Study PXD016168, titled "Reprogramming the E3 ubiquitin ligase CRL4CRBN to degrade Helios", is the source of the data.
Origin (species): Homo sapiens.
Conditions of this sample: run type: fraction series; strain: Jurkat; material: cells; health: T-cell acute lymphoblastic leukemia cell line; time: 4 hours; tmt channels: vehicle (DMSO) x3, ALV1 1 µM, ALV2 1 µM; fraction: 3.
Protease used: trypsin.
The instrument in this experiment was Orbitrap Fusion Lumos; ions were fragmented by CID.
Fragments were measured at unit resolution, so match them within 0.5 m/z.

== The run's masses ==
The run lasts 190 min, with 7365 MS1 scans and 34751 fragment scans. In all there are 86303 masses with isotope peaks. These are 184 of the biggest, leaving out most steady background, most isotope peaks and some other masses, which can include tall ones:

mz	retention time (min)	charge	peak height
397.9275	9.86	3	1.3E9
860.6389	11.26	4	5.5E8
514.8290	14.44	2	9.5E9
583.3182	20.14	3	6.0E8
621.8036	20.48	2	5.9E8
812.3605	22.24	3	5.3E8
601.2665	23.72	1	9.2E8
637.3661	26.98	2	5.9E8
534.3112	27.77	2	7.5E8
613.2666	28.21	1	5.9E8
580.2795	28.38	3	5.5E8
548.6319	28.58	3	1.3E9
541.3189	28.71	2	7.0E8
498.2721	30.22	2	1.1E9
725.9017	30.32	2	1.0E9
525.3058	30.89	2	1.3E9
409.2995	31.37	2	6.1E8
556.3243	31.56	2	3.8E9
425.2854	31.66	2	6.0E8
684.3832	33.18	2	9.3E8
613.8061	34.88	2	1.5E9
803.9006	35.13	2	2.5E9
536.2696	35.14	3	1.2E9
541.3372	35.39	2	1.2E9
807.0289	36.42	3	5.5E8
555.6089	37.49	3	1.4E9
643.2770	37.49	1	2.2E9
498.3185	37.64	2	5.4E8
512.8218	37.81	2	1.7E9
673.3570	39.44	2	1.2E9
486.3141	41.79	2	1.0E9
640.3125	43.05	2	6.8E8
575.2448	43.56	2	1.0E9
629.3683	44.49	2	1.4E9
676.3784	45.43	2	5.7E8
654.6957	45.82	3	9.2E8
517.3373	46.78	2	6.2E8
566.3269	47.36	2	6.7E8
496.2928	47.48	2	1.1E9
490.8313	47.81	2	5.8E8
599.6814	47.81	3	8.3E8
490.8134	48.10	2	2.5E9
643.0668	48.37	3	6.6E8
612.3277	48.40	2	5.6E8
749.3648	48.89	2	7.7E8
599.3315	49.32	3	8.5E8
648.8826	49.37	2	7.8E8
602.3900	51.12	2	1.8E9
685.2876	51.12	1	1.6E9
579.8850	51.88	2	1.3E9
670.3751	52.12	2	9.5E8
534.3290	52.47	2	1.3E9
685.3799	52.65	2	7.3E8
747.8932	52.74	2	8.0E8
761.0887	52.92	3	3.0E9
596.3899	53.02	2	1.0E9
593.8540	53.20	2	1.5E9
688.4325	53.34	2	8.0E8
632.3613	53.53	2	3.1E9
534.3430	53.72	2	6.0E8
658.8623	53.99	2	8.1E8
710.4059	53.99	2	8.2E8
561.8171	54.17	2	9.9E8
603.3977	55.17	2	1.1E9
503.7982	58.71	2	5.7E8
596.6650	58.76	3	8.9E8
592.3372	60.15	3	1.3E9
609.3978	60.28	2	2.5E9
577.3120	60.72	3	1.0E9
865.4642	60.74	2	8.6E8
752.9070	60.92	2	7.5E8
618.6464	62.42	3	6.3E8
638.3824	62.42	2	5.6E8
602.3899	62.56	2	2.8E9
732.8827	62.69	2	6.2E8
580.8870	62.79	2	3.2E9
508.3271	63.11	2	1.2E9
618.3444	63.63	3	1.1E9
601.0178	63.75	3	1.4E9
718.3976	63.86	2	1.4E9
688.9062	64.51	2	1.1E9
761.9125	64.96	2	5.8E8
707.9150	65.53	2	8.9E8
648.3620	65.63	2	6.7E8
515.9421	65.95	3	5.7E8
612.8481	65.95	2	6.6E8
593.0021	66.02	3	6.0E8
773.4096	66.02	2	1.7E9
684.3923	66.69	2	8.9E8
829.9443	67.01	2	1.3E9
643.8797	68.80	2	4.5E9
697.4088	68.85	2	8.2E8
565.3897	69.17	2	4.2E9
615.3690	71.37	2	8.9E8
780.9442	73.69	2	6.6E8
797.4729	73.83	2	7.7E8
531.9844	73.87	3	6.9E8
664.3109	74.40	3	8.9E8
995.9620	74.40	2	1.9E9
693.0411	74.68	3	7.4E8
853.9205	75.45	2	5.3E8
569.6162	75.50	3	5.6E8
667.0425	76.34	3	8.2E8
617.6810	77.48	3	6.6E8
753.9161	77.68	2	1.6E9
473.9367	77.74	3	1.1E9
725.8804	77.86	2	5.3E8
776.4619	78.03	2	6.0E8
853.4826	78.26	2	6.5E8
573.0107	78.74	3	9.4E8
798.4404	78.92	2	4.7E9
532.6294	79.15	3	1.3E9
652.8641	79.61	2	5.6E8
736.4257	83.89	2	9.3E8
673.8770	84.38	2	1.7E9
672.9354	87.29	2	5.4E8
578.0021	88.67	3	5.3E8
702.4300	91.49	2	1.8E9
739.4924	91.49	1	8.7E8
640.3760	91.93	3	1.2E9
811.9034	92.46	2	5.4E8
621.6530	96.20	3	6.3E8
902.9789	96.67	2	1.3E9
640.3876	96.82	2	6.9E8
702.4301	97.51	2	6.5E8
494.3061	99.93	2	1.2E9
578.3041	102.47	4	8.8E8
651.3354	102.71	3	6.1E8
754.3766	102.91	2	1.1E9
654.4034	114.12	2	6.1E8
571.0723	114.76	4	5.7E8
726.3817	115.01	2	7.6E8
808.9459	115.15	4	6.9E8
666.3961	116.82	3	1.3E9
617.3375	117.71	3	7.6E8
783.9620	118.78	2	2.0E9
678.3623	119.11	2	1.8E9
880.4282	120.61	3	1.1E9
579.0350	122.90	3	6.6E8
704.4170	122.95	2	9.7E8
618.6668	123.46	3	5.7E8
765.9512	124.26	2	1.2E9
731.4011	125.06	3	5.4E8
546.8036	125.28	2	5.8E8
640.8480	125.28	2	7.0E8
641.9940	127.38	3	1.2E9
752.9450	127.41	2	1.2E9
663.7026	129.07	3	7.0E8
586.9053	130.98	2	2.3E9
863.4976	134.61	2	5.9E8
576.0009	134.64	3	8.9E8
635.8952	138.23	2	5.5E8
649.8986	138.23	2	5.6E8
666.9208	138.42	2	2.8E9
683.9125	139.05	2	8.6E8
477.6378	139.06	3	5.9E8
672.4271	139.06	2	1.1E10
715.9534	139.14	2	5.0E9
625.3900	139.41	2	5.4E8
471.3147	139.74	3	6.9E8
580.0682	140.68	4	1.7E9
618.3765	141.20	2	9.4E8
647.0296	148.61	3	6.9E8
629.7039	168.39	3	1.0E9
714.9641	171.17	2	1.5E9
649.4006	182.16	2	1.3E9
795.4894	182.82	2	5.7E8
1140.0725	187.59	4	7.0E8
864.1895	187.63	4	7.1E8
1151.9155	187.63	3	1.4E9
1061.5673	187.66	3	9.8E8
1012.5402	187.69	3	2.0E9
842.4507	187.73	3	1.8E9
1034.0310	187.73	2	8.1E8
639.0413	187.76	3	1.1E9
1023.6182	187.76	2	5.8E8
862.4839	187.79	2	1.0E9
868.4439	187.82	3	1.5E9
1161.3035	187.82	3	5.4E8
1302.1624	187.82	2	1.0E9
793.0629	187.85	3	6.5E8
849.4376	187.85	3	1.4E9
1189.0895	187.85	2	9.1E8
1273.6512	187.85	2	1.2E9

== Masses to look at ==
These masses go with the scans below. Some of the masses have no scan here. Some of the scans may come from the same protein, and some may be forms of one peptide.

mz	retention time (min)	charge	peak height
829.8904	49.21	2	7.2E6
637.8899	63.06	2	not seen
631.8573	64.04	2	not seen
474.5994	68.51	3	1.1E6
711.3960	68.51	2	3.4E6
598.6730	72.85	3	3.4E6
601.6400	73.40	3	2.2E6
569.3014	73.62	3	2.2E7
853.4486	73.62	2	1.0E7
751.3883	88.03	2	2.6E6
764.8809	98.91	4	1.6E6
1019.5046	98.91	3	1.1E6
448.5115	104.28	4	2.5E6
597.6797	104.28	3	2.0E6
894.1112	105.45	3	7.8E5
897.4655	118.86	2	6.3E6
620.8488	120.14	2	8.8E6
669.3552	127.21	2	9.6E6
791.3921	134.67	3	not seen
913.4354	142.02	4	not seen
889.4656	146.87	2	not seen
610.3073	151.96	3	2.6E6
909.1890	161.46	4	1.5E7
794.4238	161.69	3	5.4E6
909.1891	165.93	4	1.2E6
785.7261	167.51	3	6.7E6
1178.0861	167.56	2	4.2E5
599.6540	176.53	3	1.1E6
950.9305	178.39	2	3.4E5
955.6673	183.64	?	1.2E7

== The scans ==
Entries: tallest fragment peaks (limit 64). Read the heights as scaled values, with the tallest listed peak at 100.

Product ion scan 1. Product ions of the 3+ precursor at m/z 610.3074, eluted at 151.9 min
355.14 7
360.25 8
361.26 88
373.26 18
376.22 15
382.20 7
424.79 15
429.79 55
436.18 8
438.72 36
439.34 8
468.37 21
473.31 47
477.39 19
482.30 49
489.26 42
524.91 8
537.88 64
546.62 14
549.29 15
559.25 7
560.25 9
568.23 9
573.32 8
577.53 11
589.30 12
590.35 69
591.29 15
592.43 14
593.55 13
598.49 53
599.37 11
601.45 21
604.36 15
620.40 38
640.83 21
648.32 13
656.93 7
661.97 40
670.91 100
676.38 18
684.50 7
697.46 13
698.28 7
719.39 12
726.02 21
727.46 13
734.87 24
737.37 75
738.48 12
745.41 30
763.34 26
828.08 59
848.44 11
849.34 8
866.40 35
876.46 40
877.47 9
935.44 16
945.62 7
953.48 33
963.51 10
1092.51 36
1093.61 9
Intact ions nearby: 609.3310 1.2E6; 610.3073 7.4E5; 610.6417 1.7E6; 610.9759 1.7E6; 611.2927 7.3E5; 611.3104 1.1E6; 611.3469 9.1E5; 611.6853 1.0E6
Candidate: [TMT6plex]-YGPESLSEFTQWR
Estimated probability: 0.99
Source protein: Leucine-rich repeat and WD repeat-containing protein 1 (LRWD1, Q9UFC0)
Fragment annotation: 361.26: y2, 382.20: b5²⁺, 429.79: b6-H2O²⁺, 438.72: b6²⁺, 468.37: y7-H2O²⁺, 473.31: b7-H2O²⁺, 477.39: y7²⁺, 482.30: b7²⁺, 489.26: y3, 524.91: y8-H2O²⁺, 537.88: b8-H2O²⁺, 573.32: y4-NH3, 577.53: y9²⁺, 590.35: y4, 591.29: y4+i, 604.36: precursor-H2O³⁺, 620.40: b9²⁺, 648.32: a4, 661.97: b10-H2O²⁺, 670.91: b10²⁺, 676.38: b4, 726.02: b11-H2O²⁺, 734.87: b11²⁺, 737.37: y5, 738.48: y5+i, 745.41: b5-H2O, 763.34: b5, 828.08: b12²⁺, 848.44: y6-H2O or a6, 866.40: y6, 876.46: b6, 877.47: b6+i, 945.62: b7-H2O, 953.48: y7, 963.51: b7, 1092.51: b8, 1093.61: b8+i

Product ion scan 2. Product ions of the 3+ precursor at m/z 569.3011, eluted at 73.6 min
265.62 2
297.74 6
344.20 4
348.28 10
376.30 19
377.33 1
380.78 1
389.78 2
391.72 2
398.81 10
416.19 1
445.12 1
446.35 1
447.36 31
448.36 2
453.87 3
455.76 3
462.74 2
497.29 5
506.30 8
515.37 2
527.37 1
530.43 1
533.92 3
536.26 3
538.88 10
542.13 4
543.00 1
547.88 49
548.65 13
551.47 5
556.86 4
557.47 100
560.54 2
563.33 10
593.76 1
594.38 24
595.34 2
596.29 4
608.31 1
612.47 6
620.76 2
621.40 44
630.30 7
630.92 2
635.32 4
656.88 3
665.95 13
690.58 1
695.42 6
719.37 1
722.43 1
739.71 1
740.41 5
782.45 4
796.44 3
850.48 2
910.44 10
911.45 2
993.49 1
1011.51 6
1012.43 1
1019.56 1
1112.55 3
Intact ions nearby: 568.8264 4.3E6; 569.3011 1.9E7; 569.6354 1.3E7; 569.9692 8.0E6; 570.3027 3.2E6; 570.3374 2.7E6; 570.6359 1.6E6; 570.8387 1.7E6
Candidate: [TMT6plex]-FEEFQTTM[Oxidation]AK[TMT6plex]
Estimated probability: 0.99
Source protein: Gamma-taxilin (TXLNG, Q9NUQ3)
Fragment annotation: 297.74: y3²⁺, 348.28: y4²⁺, 376.30: y1, 389.78: y5-H2O²⁺, 398.81: y5²⁺, 447.36: y2, 448.36: y2+i, 453.87: y6-H2O²⁺, 455.76: b5²⁺, 497.29: b6-H2O²⁺, 506.30: b2 or b6²⁺, 536.26: y7²⁺, 547.88: b7-H2O²⁺, 556.86: b7²⁺, 563.33: precursor-H2O³⁺, 594.38: y3, 595.34: y3+i, 621.40: b8-H2O²⁺, 630.30: b8²⁺, 635.32: b3, 695.42: y4, 782.45: b4, 796.44: y5, 910.44: b5, 911.45: b5+i, 1011.51: b6, 1012.43: b6+i, 1112.55: b7

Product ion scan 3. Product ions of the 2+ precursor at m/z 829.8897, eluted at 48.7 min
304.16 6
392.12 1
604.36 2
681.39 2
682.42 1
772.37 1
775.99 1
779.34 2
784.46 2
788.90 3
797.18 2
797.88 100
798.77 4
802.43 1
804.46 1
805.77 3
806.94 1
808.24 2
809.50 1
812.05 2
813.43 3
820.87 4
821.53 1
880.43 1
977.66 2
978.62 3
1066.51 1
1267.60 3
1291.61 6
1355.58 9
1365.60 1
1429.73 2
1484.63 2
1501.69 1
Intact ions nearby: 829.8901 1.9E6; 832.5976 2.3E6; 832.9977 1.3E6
Candidate: [TMT6plex]-PASFM[Oxidation]TSIC[Carbamidomethyl]DER
Estimated probability: 0.70
Source protein: ATP-citrate synthase (ACLY, P53396), if the peptide is right
Fragment annotation: 304.16: y2, 820.87: precursor-H2O²⁺, 1355.58: b10, 1484.63: b11

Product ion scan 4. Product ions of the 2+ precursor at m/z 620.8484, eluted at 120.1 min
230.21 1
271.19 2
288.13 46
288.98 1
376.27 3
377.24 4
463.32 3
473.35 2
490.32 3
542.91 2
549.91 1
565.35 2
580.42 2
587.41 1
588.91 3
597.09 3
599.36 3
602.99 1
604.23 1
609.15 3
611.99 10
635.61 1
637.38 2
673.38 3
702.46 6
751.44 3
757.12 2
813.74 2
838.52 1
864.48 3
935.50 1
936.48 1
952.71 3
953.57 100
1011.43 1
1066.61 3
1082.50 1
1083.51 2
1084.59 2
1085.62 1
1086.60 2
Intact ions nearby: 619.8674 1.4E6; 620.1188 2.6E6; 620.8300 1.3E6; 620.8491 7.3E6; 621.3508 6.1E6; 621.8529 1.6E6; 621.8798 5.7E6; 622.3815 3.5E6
Candidate: [TMT6plex]-FLFNSDLR
Estimated probability: 0.99
Source protein: Very low-density lipoprotein receptor (VLDLR, P98155)
Fragment annotation: 271.19: y2-NH3, 288.13: y2, 376.27: y6²⁺, 377.24: b1, 611.99: precursor-H2O²⁺, 637.38: b3, 838.52: b5, 864.48: y7, 935.50: b6-H2O, 953.57: b6, 1066.61: b7

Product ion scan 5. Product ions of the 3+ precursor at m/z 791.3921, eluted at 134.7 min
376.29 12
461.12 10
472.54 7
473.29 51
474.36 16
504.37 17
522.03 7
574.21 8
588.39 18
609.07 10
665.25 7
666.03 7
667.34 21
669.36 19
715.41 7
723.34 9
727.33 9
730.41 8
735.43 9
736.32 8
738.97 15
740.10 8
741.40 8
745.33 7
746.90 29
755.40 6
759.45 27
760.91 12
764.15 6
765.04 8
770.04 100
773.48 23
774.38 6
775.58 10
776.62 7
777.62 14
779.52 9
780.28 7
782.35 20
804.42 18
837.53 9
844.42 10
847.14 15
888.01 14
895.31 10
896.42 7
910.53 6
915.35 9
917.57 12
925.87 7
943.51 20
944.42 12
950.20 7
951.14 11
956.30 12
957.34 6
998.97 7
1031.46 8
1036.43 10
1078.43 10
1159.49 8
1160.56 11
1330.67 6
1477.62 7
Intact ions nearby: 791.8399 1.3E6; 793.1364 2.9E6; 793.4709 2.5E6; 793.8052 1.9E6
Candidate: [TMT6plex]-AGEDLEVSEGLM[Oxidation]C[Carbamidomethyl]FDPK[TMT6plex] picked at isotope +1
Estimated probability: 0.99
Source protein: Activating signal cointegrator 1 complex subunit 3 (ASCC3, Q8N3C0)
Fragment annotation: 376.29: y1, 473.29: y2, 474.36: y2+i, 522.03: y6²⁺, 588.39: y3, 609.07: b10²⁺, 665.25: b11²⁺, 715.41: b5, 735.43: y4, 738.97: b12²⁺, 755.40: y11-H2O²⁺, 844.42: b6, 895.31: y5, 896.42: y5+i, 943.51: b7, 944.42: b7+i, 950.20: b15²⁺, 1036.43: y16²⁺, 1159.49: b9

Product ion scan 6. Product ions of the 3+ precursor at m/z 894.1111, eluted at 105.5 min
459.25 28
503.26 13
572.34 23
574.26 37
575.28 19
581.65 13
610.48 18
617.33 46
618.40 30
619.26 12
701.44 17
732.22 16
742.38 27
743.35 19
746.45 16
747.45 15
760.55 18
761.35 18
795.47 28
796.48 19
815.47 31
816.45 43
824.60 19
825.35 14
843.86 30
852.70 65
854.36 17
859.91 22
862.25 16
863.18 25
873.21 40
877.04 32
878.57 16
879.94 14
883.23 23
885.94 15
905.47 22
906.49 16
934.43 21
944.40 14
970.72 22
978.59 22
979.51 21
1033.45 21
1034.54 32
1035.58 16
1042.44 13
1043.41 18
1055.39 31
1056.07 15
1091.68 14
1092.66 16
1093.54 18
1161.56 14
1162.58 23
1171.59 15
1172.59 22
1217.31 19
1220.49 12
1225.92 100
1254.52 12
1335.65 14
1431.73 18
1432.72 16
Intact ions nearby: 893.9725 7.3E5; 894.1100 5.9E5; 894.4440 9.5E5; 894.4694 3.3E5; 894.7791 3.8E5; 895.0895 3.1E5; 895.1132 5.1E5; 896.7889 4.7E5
Candidate: [TMT6plex]-SADAPAYQQGQNQLYN[Deamidated]ELNLGR
Estimated probability: 0.35
Could also be: [TMT6plex]-SADAPAYQQGQN[Deamidated]QLYNELNLGR - 0.20; [TMT6plex]-SADAPAYQQGQNQ[Deamidated]LYNELNLGR - 0.15; [TMT6plex]-SADAPAYQQ[Deamidated]GQNQLYNELNLGR - 0.10
Source protein: T-cell surface glycoprotein CD3 zeta chain (CD247, P20963), if the peptide is right
Fragment annotation for the leading candidate: 459.25: y4, 503.26: b3, 572.34: y5, 574.26: b4, 575.28: b4+i, 701.44: y6, 742.38: b6, 760.55: y13²⁺, 815.47: y14-H2O²⁺, 816.45: y7, 824.60: y14²⁺, 905.47: b7, 906.49: b7+i, 979.51: y8, 1033.45: b8, 1055.39: b17²⁺, 1092.66: y9, 1161.56: b9, 1220.49: y10

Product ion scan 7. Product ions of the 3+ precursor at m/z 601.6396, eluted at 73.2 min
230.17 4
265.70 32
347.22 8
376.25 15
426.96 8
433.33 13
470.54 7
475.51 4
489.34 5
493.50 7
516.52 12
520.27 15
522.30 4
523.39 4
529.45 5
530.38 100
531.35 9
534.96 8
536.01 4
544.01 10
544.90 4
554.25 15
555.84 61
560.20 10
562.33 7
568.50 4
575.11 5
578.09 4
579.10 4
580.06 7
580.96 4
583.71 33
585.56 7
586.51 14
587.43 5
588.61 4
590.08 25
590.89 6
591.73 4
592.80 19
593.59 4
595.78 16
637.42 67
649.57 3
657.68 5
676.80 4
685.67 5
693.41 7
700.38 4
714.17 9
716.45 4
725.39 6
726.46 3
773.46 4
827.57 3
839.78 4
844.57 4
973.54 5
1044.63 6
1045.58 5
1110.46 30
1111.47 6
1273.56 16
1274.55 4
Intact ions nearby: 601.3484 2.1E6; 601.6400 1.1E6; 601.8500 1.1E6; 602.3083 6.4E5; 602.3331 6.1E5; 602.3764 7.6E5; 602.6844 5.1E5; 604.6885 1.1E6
Candidate: [TMT6plex]-C[Carbamidomethyl]EYLDEAYPGK[TMT6plex]
Estimated probability: 0.85
Source protein: Glutathione S-transferase omega-1 (GSTO1, P78417)
Fragment annotation: 265.70: y3²⁺, 347.22: y4²⁺, 376.25: y1, 433.33: y2, 520.27: b6²⁺, 530.38: y3, 531.35: y3+i, 555.84: b7²⁺, 595.78: precursor-H2O³⁺, 637.42: b8²⁺, 676.80: b9-H2O²⁺, 693.41: y4, 714.17: b10²⁺, 1110.46: b7, 1111.47: b7+i, 1273.56: b8, 1274.55: b8+i

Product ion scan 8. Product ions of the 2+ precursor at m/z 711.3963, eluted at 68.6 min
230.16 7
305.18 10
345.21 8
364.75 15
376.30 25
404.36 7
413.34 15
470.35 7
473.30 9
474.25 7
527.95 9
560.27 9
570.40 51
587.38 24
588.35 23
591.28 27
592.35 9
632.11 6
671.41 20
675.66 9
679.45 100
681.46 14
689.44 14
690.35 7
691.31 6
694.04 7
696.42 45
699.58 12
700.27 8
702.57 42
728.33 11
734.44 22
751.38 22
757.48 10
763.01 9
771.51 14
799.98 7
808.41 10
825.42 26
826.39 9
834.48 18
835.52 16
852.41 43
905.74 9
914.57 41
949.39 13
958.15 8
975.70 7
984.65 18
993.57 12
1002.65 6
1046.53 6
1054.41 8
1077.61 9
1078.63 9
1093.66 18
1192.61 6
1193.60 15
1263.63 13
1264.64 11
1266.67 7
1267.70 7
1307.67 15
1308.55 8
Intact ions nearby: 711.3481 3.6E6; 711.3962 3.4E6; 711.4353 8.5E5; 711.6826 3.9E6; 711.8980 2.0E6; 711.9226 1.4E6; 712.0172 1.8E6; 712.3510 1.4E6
Candidate: [TMT6plex]-N[Deamidated]GWYTPPK[TMT6plex]
Estimated probability: 0.98
Source protein: Ubiquitin-conjugating enzyme E2 Q1 (UBE2Q1, Q7Z7E8) (or a close relative)
Fragment annotation: 345.21: b1, 376.30: y1, 473.30: y2, 560.27: a3, 570.40: y3, 588.35: b3, 671.41: y4, 702.57: precursor-H2O²⁺, 734.44: b4-NH3, 751.38: b4, 834.48: y5, 852.41: b5, 949.39: b6, 1002.65: y6-H2O, 1046.53: b7, 1077.61: y7

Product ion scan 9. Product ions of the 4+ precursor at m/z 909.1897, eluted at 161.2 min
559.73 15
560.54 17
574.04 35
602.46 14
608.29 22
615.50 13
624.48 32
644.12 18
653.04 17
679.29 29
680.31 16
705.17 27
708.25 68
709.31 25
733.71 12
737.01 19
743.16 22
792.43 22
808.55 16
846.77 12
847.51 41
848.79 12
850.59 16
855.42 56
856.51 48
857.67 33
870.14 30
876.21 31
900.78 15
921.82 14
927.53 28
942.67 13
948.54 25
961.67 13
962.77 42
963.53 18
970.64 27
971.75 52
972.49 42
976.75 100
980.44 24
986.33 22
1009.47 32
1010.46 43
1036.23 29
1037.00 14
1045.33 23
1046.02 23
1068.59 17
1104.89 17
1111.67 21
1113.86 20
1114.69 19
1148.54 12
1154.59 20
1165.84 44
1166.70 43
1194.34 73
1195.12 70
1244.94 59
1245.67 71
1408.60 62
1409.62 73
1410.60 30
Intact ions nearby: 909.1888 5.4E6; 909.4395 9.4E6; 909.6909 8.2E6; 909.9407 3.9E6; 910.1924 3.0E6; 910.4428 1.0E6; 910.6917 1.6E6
Candidate: [TMT6plex]-MMSEFPGHTGPVNVVEFHPNEYLLASGSSDR
Estimated probability: 0.99
Source protein: Katanin p80 WD40 repeat-containing subunit B1 (KATNB1, Q9BVA0)
Fragment annotation: 574.04: b8²⁺, 608.29: y6, 624.48: b9²⁺, 653.04: b10²⁺, 679.29: y7, 680.31: y7+i, 708.25: b4, 709.31: b4+i, 792.43: y8, 846.77: y15²⁺, 855.42: b5, 971.75: b16²⁺, 1009.47: b7, 1010.46: y18²⁺, 1045.33: b17²⁺, 1068.59: y10, 1113.86: b18²⁺, 1165.84: y21²⁺, 1194.34: y22²⁺, 1244.94: y23²⁺, 1408.60: y13

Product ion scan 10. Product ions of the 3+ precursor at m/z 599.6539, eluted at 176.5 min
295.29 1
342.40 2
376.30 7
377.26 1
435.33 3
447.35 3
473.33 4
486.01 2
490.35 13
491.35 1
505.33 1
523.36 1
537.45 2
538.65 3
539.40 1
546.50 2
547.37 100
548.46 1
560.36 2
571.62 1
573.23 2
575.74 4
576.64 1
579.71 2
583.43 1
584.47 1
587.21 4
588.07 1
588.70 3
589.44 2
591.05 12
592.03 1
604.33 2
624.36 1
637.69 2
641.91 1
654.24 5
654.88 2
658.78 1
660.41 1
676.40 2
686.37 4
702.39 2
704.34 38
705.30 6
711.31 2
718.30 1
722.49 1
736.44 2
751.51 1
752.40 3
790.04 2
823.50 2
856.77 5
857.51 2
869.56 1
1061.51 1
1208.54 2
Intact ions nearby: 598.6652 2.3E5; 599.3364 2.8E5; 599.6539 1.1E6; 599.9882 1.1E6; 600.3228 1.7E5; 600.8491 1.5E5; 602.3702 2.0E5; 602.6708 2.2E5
Candidate: AFDSGIIPMEFVNK[TMT6plex]
Estimated probability: 0.99
Source protein: ATP-citrate synthase (ACLY, P53396)
Fragment annotation: 376.30: y1, 377.26: y1+i, 473.33: y2-NH3, 490.35: y2, 491.35: y2+i, 547.37: y7²⁺, 589.44: y3, 654.24: b12²⁺, 686.37: b7-H2O, 702.39: b13-H2O²⁺, 704.34: b7, 705.30: b7+i, 1061.51: b10, 1208.54: b11

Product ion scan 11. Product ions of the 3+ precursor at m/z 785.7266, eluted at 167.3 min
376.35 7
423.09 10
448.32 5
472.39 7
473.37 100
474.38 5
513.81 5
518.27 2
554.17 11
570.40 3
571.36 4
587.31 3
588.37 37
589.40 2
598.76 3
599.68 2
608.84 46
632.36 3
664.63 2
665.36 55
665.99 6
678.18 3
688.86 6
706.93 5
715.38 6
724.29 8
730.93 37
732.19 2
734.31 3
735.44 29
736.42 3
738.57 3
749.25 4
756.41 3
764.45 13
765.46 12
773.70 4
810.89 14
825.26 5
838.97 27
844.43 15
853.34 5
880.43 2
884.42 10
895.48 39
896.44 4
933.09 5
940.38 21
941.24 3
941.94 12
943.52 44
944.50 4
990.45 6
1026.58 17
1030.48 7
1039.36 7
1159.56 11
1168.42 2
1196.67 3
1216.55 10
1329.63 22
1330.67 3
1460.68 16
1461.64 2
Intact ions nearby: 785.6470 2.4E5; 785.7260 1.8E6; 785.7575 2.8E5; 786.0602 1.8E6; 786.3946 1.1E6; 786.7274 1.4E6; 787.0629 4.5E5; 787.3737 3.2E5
Candidate: [TMT6plex]-AGEDLEVSEGLMC[Carbamidomethyl]FDPK[TMT6plex]
Estimated probability: 0.99
Source protein: Activating signal cointegrator 1 complex subunit 3 (ASCC3, Q8N3C0)
Fragment annotation: 376.35: y1, 448.32: y5²⁺, 473.37: y2, 474.38: y2+i, 513.81: y6²⁺, 588.37: y3, 589.40: y3+i, 598.76: y8²⁺, 608.84: b10²⁺, 665.36: b11²⁺, 706.93: y10²⁺, 715.38: b5, 730.93: b12²⁺, 735.44: y4, 736.42: y4+i, 756.41: y11²⁺, 810.89: b13²⁺, 844.43: b6, 884.42: b14²⁺, 895.48: y5, 896.44: y5+i, 941.94: b15²⁺, 943.52: b7, 944.50: b7+i, 1026.58: y6, 1030.48: b8, 1159.56: b9, 1196.67: y8, 1216.55: b10, 1329.63: b11, 1330.67: b11+i, 1460.68: b12, 1461.64: b12+i

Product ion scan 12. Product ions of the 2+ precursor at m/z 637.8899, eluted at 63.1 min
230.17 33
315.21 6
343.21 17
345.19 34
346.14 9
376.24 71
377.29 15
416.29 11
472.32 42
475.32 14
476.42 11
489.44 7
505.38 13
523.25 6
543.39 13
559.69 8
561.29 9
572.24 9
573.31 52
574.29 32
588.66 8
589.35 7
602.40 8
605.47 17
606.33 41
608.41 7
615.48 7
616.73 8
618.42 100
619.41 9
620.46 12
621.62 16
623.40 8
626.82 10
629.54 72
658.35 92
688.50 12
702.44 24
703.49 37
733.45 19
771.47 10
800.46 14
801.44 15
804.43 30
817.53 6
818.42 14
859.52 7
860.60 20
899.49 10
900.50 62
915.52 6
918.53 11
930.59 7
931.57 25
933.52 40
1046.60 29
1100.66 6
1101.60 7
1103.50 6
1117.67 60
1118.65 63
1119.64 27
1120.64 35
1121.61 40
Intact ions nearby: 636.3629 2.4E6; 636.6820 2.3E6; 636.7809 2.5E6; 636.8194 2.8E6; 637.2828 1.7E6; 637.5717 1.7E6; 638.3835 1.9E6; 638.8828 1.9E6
Candidate: not identified

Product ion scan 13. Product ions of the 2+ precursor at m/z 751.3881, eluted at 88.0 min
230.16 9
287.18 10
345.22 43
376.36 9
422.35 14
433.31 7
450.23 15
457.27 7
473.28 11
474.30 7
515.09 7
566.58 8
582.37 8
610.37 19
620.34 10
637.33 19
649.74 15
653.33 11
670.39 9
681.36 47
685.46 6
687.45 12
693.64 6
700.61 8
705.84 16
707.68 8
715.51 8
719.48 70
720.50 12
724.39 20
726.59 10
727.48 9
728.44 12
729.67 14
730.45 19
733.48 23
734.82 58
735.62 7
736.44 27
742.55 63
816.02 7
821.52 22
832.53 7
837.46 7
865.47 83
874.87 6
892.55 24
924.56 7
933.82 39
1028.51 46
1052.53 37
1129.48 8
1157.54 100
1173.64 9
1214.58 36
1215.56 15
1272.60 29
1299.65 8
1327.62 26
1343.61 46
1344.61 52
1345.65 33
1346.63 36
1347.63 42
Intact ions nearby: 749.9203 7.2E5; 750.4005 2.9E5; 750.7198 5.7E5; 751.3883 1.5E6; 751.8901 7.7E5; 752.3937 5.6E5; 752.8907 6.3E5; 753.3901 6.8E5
Candidate: [TMT6plex]-GYC[Carbamidomethyl]AALYEGLR
Estimated probability: 0.99
Source protein: Gametogenetin-binding protein 2 (GGNBP2, Q9H3C7)
Fragment annotation: 287.18: b1, 345.22: y3, 422.35: a2, 450.23: b2, 457.27: y4-NH3, 474.30: y4, 582.37: a3, 610.37: b3, 620.34: y5-NH3, 637.33: y5, 653.33: a4, 681.36: b4, 724.39: a5, 733.48: y6-NH3, 742.55: precursor-H2O²⁺, 821.52: y7, 837.46: a6, 865.47: b6, 892.55: y8, 1028.51: b7, 1052.53: y9, 1129.48: a8, 1157.54: b8, 1214.58: b9, 1215.56: y10, 1299.65: a10, 1327.62: b10

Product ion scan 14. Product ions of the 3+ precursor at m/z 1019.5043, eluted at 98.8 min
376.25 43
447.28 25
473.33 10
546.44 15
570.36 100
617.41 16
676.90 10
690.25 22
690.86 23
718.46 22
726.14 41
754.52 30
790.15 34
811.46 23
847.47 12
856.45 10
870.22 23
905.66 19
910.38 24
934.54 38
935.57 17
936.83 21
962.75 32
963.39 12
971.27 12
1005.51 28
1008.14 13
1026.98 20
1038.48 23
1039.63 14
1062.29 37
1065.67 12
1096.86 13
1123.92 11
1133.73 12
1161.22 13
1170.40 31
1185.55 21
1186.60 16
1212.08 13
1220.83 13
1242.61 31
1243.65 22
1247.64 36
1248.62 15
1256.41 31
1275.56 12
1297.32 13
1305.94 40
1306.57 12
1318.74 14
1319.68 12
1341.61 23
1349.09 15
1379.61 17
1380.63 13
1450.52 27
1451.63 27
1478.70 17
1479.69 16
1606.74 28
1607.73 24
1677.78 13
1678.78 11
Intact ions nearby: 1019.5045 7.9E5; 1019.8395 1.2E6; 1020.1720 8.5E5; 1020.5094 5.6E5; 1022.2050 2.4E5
Candidate: [TMT6plex]-MFSSEVQFGHAGAC[Carbamidomethyl]ANQASETAVAK[TMT6plex]
Estimated probability: 0.99
Source protein: ATP-citrate synthase (ACLY, P53396)
Fragment annotation: 376.25: y1, 447.28: y2, 546.44: y3, 617.41: y4, 690.25: b10²⁺, 718.46: y5, 726.14: b11²⁺, 754.52: b12²⁺, 790.15: b13²⁺, 811.46: b5, 847.47: y6, 870.22: b14²⁺, 905.66: b15²⁺, 910.38: b6, 934.54: y7, 935.57: y7+i, 936.83: y17²⁺, 962.75: b16²⁺, 1005.51: y8, 1038.48: b7, 1039.63: b7+i, 1062.29: b18²⁺, 1123.92: y20²⁺, 1133.73: y9, 1161.22: b20-H2O²⁺, 1170.40: b20²⁺, 1185.55: b8, 1186.60: b8+i, 1220.83: b21²⁺, 1242.61: b9, 1243.65: b9+i, 1247.64: y10, 1248.62: y10+i, 1256.41: b22²⁺, 1275.56: y23²⁺, 1305.94: b23²⁺, 1318.74: y11, 1319.68: y11+i, 1341.61: b24²⁺, 1349.09: y24²⁺, 1379.61: b10, 1380.63: b10+i, 1450.52: b11, 1451.63: b11+i, 1478.70: y12, 1479.69: y12+i, 1606.74: y14, 1607.73: y14+i, 1677.78: y15, 1678.78: y15+i

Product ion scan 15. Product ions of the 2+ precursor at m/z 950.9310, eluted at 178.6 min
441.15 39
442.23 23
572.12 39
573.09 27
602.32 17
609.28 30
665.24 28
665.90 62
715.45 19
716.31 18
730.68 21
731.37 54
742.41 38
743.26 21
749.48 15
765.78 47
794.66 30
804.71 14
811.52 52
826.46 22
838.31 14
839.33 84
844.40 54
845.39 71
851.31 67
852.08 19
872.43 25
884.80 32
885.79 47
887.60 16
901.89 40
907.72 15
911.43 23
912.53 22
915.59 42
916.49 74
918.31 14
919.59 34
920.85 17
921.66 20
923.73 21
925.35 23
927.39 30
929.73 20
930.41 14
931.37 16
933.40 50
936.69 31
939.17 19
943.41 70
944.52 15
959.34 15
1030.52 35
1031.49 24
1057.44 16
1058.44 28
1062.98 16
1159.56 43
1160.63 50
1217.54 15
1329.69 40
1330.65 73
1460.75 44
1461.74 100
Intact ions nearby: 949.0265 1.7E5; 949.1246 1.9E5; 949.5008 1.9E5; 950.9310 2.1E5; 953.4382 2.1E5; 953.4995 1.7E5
Against scan 11, the neutral mass is about 454.31 Da lighter. Shared peaks include that scan's b5, b6, b7, b8, b9, b11 and b12. Shifted by that mass: scan 11's y5 to 441.15 (y3 here), y6 to 572.12 (y4 here), y8 to 742.41 (y6 here).
Candidate: [TMT6plex]-AGEDLEVSEGLMC[Carbamidomethyl]FD
Estimated probability: 0.99
Source protein: Activating signal cointegrator 1 complex subunit 3 (ASCC3, Q8N3C0)
Fragment annotation: 441.15: y3, 572.12: y4, 602.32: b4, 715.45: b5, 742.41: y6, 743.26: y6+i, 826.46: b6-H2O, 844.40: b6, 943.41: b7, 944.52: b7+i, 1030.52: b8, 1031.49: b8+i, 1057.44: y9, 1159.56: b9, 1329.69: b11, 1460.75: b12

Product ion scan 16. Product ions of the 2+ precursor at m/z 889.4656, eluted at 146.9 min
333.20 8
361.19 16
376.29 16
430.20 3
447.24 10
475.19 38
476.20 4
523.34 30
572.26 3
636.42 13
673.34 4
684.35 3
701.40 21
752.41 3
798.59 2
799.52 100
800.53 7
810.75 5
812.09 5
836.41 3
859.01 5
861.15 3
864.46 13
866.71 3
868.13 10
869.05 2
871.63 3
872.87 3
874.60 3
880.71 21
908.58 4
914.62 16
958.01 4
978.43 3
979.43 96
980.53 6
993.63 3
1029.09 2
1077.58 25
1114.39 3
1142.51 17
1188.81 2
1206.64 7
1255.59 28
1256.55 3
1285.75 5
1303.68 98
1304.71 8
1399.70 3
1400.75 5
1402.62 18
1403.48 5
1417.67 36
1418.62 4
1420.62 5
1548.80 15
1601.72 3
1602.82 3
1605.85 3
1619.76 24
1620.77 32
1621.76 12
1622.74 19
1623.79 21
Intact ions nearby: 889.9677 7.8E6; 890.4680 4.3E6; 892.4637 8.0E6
Candidate: [TMT6plex]-MNPEYDYLFK[TMT6plex]
Estimated probability: 0.99
Source protein: Ras-related protein Rab-1A (RAB1A, P62820) (or a close relative)
Fragment annotation: 333.20: a1, 361.19: b1, 376.29: y1, 447.24: a2, 475.19: b2, 476.20: b2+i, 523.34: y2, 572.26: b3, 636.42: y3, 673.34: a4, 684.35: b4-NH3, 701.40: b4, 799.52: y4, 800.53: y4+i, 836.41: a5, 864.46: b5, 880.71: precursor-H2O²⁺, 914.62: y5, 979.43: b6, 980.53: b6+i, 1077.58: y6, 1142.51: b7, 1206.64: y7, 1255.59: b8, 1256.55: b8+i, 1285.75: y8-H2O, 1303.68: y8, 1304.71: y8+i, 1399.70: y9-H2O, 1400.75: y9-NH3, 1402.62: b9, 1403.48: b9+i, 1417.67: y9, 1418.62: y9+i

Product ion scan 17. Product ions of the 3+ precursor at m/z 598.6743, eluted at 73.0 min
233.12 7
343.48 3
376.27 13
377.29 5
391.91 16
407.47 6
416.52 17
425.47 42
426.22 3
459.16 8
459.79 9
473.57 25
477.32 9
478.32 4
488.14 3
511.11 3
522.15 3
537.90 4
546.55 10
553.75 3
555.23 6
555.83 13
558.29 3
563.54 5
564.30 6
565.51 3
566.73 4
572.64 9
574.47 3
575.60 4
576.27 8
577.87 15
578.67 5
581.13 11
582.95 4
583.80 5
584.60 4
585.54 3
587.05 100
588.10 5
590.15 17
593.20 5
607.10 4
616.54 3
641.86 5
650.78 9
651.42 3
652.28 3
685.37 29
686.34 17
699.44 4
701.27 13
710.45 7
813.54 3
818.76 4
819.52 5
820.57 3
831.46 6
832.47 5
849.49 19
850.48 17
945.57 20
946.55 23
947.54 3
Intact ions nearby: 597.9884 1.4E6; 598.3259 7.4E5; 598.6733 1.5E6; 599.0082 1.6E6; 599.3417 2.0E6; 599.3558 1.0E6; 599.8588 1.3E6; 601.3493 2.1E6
Candidate: [TMT6plex]-VDLQPYPTSSTK[TMT6plex]
Estimated probability: 0.99
Source protein: Angiogenic factor with G patch and FHA domains 1 (AGGF1, Q8N302)
Fragment annotation: 376.27: y1, 377.29: y1+i, 391.91: b5²⁺, 425.47: y6²⁺, 473.57: b6²⁺, 477.32: y2, 564.30: y3, 572.64: b8²⁺, 651.42: y4, 685.37: b4, 831.46: y6-H2O, 849.49: y6, 945.57: b6

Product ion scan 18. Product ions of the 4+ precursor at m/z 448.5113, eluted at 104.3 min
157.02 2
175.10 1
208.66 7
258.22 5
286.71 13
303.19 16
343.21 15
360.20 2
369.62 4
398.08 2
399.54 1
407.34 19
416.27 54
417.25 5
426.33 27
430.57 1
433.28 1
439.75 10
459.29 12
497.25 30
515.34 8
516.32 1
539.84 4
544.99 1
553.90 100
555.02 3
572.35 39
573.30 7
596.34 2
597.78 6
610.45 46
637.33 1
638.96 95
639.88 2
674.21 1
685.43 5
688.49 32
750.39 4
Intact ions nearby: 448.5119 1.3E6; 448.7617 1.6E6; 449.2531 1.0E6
Candidate: [TMT6plex]-HLHNDFLLGVLQR
Estimated probability: 0.99
Source protein: Probable ATP-dependent RNA helicase DHX34 (DHX34, Q14147)
Fragment annotation: 208.66: y3²⁺, 258.22: y4²⁺, 286.71: y5²⁺, 303.19: y2, 343.21: y6²⁺, 407.34: b8³⁺, 416.27: y3, 417.25: y3+i, 426.33: b9³⁺, 459.29: b10³⁺, 497.25: b6²⁺ or b11³⁺, 515.34: y4, 516.32: y4+i, 553.90: b7²⁺, 572.35: y5, 573.30: y5+i, 610.45: b8²⁺, 638.96: b9²⁺, 685.43: y6, 688.49: b10²⁺

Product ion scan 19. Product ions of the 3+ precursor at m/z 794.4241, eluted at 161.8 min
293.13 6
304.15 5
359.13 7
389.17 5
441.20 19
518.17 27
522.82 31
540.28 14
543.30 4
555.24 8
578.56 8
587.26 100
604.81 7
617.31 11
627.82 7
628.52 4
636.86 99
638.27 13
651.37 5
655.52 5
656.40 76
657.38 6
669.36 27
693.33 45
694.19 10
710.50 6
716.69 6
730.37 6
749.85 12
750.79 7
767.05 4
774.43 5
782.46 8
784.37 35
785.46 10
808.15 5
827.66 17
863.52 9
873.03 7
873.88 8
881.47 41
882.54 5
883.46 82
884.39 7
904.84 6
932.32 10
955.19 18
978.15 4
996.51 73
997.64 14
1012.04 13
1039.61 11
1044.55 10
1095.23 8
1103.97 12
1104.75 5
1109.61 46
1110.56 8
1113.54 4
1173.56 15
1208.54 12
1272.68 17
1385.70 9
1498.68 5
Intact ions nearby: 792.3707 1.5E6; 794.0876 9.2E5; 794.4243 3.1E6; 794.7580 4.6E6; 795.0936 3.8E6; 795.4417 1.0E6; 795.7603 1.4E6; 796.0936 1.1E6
Candidate: [TMT6plex]-EPSLPQYEVLIVDEVHER
Estimated probability: 0.99
Source protein: Probable ATP-dependent RNA helicase DHX34 (DHX34, Q14147)
Fragment annotation: 304.15: y2, 359.13: b1, 441.20: y3, 522.82: b7²⁺, 540.28: y4, 543.30: b3, 555.24: y9²⁺, 587.26: b8²⁺, 604.81: y10²⁺, 627.82: b9-H2O²⁺, 636.86: b9²⁺, 651.37: y5-H2O, 656.40: b4, 657.38: b4+i, 669.36: y5, 693.33: b10²⁺, 749.85: b11²⁺, 784.37: y6, 785.46: y6+i, 863.52: b6-H2O or y14²⁺, 881.47: b6, 882.54: b6+i, 883.46: y7, 884.39: y7+i, 996.51: y8, 997.64: y8+i, 1012.04: y17²⁺, 1039.61: b16²⁺, 1044.55: b7, 1095.23: b17-H2O²⁺, 1103.97: b17²⁺, 1109.61: y9, 1110.56: y9+i, 1173.56: b8, 1208.54: y10, 1272.68: b9, 1385.70: b10

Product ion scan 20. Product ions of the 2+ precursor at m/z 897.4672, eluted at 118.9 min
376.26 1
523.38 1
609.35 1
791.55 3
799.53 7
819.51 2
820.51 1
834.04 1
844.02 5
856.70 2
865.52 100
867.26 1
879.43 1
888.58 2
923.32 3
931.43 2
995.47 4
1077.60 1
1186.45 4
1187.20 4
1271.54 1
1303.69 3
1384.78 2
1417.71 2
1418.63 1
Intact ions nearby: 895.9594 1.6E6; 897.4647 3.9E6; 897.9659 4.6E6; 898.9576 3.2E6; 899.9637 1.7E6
Against scan 16, this peptide measures about 16.00 Da heavier. Recurring here: that scan's y1, y2, y4 and y8. Shifted by that mass: scan 16's b6 to 995.47, b8 to 1271.54.
Candidate: [TMT6plex]-M[Oxidation]NPEYDYLFK[TMT6plex]
Estimated probability: 0.90
Source protein: Ras-related protein Rab-1A (RAB1A, P62820) (or a close relative)
Fragment annotation: 376.26: y1, 523.38: y2, 799.53: y4, 995.47: b6, 1271.54: b8, 1303.69: y8

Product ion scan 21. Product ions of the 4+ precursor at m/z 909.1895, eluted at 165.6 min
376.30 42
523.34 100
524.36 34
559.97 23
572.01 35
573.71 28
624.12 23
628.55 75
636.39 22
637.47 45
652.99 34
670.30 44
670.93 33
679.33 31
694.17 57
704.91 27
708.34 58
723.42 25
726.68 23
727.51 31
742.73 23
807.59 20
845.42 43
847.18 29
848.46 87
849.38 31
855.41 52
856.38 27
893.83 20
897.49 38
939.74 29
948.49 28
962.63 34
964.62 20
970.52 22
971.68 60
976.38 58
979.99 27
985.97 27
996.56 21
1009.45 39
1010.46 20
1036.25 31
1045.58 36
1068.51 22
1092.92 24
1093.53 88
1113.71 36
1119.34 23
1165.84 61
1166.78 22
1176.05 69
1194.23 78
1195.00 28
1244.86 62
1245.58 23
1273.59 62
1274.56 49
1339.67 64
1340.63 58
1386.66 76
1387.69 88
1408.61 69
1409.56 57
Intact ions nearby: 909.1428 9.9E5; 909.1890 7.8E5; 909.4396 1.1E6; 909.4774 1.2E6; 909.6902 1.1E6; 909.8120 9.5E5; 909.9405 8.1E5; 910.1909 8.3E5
Same precursor as scan 9, but 4 min later. Recurring here: scan 9's b18²⁺, y7, y10, y13, y15²⁺, y21²⁺, y22²⁺ and y23²⁺.
Candidate: [TMT6plex]-MMSEFPGHTGPVNVVEFHPNEYLLASGSSDR
Estimated probability: 0.90
Source protein: Katanin p80 WD40 repeat-containing subunit B1 (KATNB1, Q9BVA0)
Fragment annotation: 573.71: b8²⁺, 652.99: b10²⁺, 679.33: y7, 704.91: y13²⁺, 708.34: b4, 742.73: b18³⁺, 847.18: y15²⁺, 855.41: b5, 856.38: b5+i, 948.49: b23³⁺, 971.68: b16²⁺, 976.38: y27³⁺, 985.97: b24³⁺, 1009.45: b7, 1068.51: y10, 1113.71: b18²⁺, 1165.84: y21²⁺, 1194.23: y22²⁺, 1244.86: y23²⁺, 1408.61: y13, 1409.56: y13+i

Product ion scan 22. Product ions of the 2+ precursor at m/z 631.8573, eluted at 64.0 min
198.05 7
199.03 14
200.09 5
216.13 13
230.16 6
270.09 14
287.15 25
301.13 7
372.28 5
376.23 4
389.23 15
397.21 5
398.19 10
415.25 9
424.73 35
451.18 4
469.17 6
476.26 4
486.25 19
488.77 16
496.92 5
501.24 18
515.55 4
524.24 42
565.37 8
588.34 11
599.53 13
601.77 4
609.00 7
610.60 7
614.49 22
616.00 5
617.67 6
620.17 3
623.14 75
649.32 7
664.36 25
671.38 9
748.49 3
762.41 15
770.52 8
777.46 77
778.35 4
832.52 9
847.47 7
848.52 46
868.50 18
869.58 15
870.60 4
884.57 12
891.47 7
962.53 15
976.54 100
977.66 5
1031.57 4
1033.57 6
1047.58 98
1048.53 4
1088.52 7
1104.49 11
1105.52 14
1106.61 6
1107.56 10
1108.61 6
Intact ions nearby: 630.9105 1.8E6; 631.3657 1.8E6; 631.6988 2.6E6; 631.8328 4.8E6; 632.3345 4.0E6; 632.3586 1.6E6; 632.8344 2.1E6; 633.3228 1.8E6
Candidate: [TMT6plex]-AAELGVNFGR
Estimated probability: 0.99
Source protein: Zinc finger protein GLI4 (GLI4, P10075)
Fragment annotation: 301.13: b1, 372.28: b2, 476.26: y4-NH3, 501.24: b3, 614.49: b4, 623.14: precursor-H2O²⁺, 649.32: y6, 671.38: b5, 762.41: y7, 770.52: b6, 884.57: b7, 891.47: y8, 962.53: y9, 1031.57: b8, 1088.52: b9

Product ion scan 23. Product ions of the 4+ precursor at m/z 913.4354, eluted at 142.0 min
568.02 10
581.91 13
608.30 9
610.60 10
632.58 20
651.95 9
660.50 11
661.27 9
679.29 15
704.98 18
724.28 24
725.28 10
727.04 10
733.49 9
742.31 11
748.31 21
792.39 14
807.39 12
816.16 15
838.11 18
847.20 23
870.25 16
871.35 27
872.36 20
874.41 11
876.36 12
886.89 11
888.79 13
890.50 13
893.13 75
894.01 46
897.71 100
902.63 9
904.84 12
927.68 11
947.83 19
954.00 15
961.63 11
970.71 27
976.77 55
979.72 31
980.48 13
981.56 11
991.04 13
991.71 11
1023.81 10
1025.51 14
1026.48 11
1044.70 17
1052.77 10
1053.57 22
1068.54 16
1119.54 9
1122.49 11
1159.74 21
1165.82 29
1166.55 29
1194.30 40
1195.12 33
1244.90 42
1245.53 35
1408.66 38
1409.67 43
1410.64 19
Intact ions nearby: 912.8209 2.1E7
Relative to scan 9, this peptide measures about 16.98 Da heavier. Recurring here: scan 9's y6, y7, y8, y10, y13, y15²⁺, y22²⁺ and y23²⁺. Moved by the same mass, divided by the ion's charge: that scan's b17²⁺ to 1053.57.
Candidate: [TMT6plex]-M[Oxidation]MSEFPGHTGPVN[Deamidated]VVEFHPNEYLLASGSSDR
Estimated probability: 0.55
Could also be: [TMT6plex]-M[Oxidation]MSEFPGHTGPVNVVEFHPN[Deamidated]EYLLASGSSDR - 0.15; [TMT6plex]-MM[Oxidation]SEFPGHTGPVNVVEFHPN[Deamidated]EYLLASGSSDR - 0.05; [TMT6plex]-M[Oxidation]MSEFPGHTGPVNVVEFHPNEYLLASGSSDR picked at isotope +1 - 0.05
Source protein: Katanin p80 WD40 repeat-containing subunit B1 (KATNB1, Q9BVA0)
Fragment annotation for the leading candidate: 581.91: b8²⁺, 608.30: y6, 679.29: y7, 704.98: y13²⁺, 724.28: b4, 725.28: b4+i, 792.39: y8, 847.20: y15²⁺, 871.35: b5, 927.68: y26³⁺, 976.77: y27³⁺, 979.72: b16²⁺, 1025.51: b7, 1026.48: b7+i, 1053.57: b17²⁺, 1068.54: y10, 1194.30: y22²⁺, 1244.90: y23²⁺, 1408.66: y13

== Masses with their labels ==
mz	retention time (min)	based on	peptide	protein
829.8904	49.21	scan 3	[TMT6plex]-PASFM[Oxidation]TSIC[Carbamidomethyl]DER (uncertain)	ACLY, if the peptide is right
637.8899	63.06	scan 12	not assigned	-
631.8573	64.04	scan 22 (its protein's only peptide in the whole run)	[TMT6plex]-AAELGVNFGR	GLI4 (rests on one peptide)
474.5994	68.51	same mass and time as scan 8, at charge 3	[TMT6plex]-N[Deamidated]GWYTPPK[TMT6plex]	UBE2Q1 (or a close relative)
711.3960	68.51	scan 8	[TMT6plex]-N[Deamidated]GWYTPPK[TMT6plex]	UBE2Q1 (or a close relative)
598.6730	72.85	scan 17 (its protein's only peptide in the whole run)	[TMT6plex]-VDLQPYPTSSTK[TMT6plex]	AGGF1 (rests on one peptide)
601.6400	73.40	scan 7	[TMT6plex]-C[Carbamidomethyl]EYLDEAYPGK[TMT6plex]	GSTO1
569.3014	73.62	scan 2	[TMT6plex]-FEEFQTTM[Oxidation]AK[TMT6plex]	TXLNG
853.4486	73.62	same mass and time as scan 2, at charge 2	[TMT6plex]-FEEFQTTM[Oxidation]AK[TMT6plex]	TXLNG
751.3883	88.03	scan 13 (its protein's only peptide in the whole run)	[TMT6plex]-GYC[Carbamidomethyl]AALYEGLR	GGNBP2 (rests on one peptide)
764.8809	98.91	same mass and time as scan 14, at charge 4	[TMT6plex]-MFSSEVQFGHAGAC[Carbamidomethyl]ANQASETAVAK[TMT6plex]	ACLY
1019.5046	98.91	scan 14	[TMT6plex]-MFSSEVQFGHAGAC[Carbamidomethyl]ANQASETAVAK[TMT6plex]	ACLY
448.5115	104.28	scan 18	[TMT6plex]-HLHNDFLLGVLQR	DHX34
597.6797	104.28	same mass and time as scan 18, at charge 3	[TMT6plex]-HLHNDFLLGVLQR	DHX34
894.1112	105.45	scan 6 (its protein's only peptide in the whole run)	[TMT6plex]-SADAPAYQQGQNQLYN[Deamidated]ELNLGR (only a guess)	CD247, if the peptide is right (rests on one peptide)
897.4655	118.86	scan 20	[TMT6plex]-M[Oxidation]NPEYDYLFK[TMT6plex]	RAB1A (or a close relative)
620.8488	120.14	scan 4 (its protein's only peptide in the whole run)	[TMT6plex]-FLFNSDLR	VLDLR (rests on one peptide)
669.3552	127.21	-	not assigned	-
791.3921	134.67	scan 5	[TMT6plex]-AGEDLEVSEGLM[Oxidation]C[Carbamidomethyl]FDPK[TMT6plex] picked at isotope +1	ASCC3
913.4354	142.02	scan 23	[TMT6plex]-M[Oxidation]MSEFPGHTGPVN[Deamidated]VVEFHPNEYLLASGSSDR (modification uncertain)	KATNB1
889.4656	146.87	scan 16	[TMT6plex]-MNPEYDYLFK[TMT6plex]	RAB1A (or a close relative)
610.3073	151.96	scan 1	[TMT6plex]-YGPESLSEFTQWR	LRWD1
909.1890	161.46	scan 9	[TMT6plex]-MMSEFPGHTGPVNVVEFHPNEYLLASGSSDR	KATNB1
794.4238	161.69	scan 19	[TMT6plex]-EPSLPQYEVLIVDEVHER	DHX34
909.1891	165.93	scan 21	[TMT6plex]-MMSEFPGHTGPVNVVEFHPNEYLLASGSSDR	KATNB1
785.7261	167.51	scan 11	[TMT6plex]-AGEDLEVSEGLMC[Carbamidomethyl]FDPK[TMT6plex]	ASCC3
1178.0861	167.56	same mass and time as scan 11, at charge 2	[TMT6plex]-AGEDLEVSEGLMC[Carbamidomethyl]FDPK[TMT6plex]	ASCC3
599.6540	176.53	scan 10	AFDSGIIPMEFVNK[TMT6plex]	ACLY
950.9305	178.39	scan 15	[TMT6plex]-AGEDLEVSEGLMC[Carbamidomethyl]FD	ASCC3
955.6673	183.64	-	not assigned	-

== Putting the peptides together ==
- Scans 5, 11 and 15: 2 peptides of Activating signal cointegrator 1 complex subunit 3 (ASCC3, Q8N3C0). These scans cover residues 354-370 of its 2202 residues.
- Scans 10 and 14: 2 peptides of ATP-citrate synthase (ACLY, P53396). These scans cover residues 751-775 and 949-962 of its 1101 residues. Scan 3 may belong here too.
- Scans 18 and 19: 2 peptides of Probable ATP-dependent RNA helicase DHX34 (DHX34, Q14147). These scans cover residues 267-297 of its 1143 residues.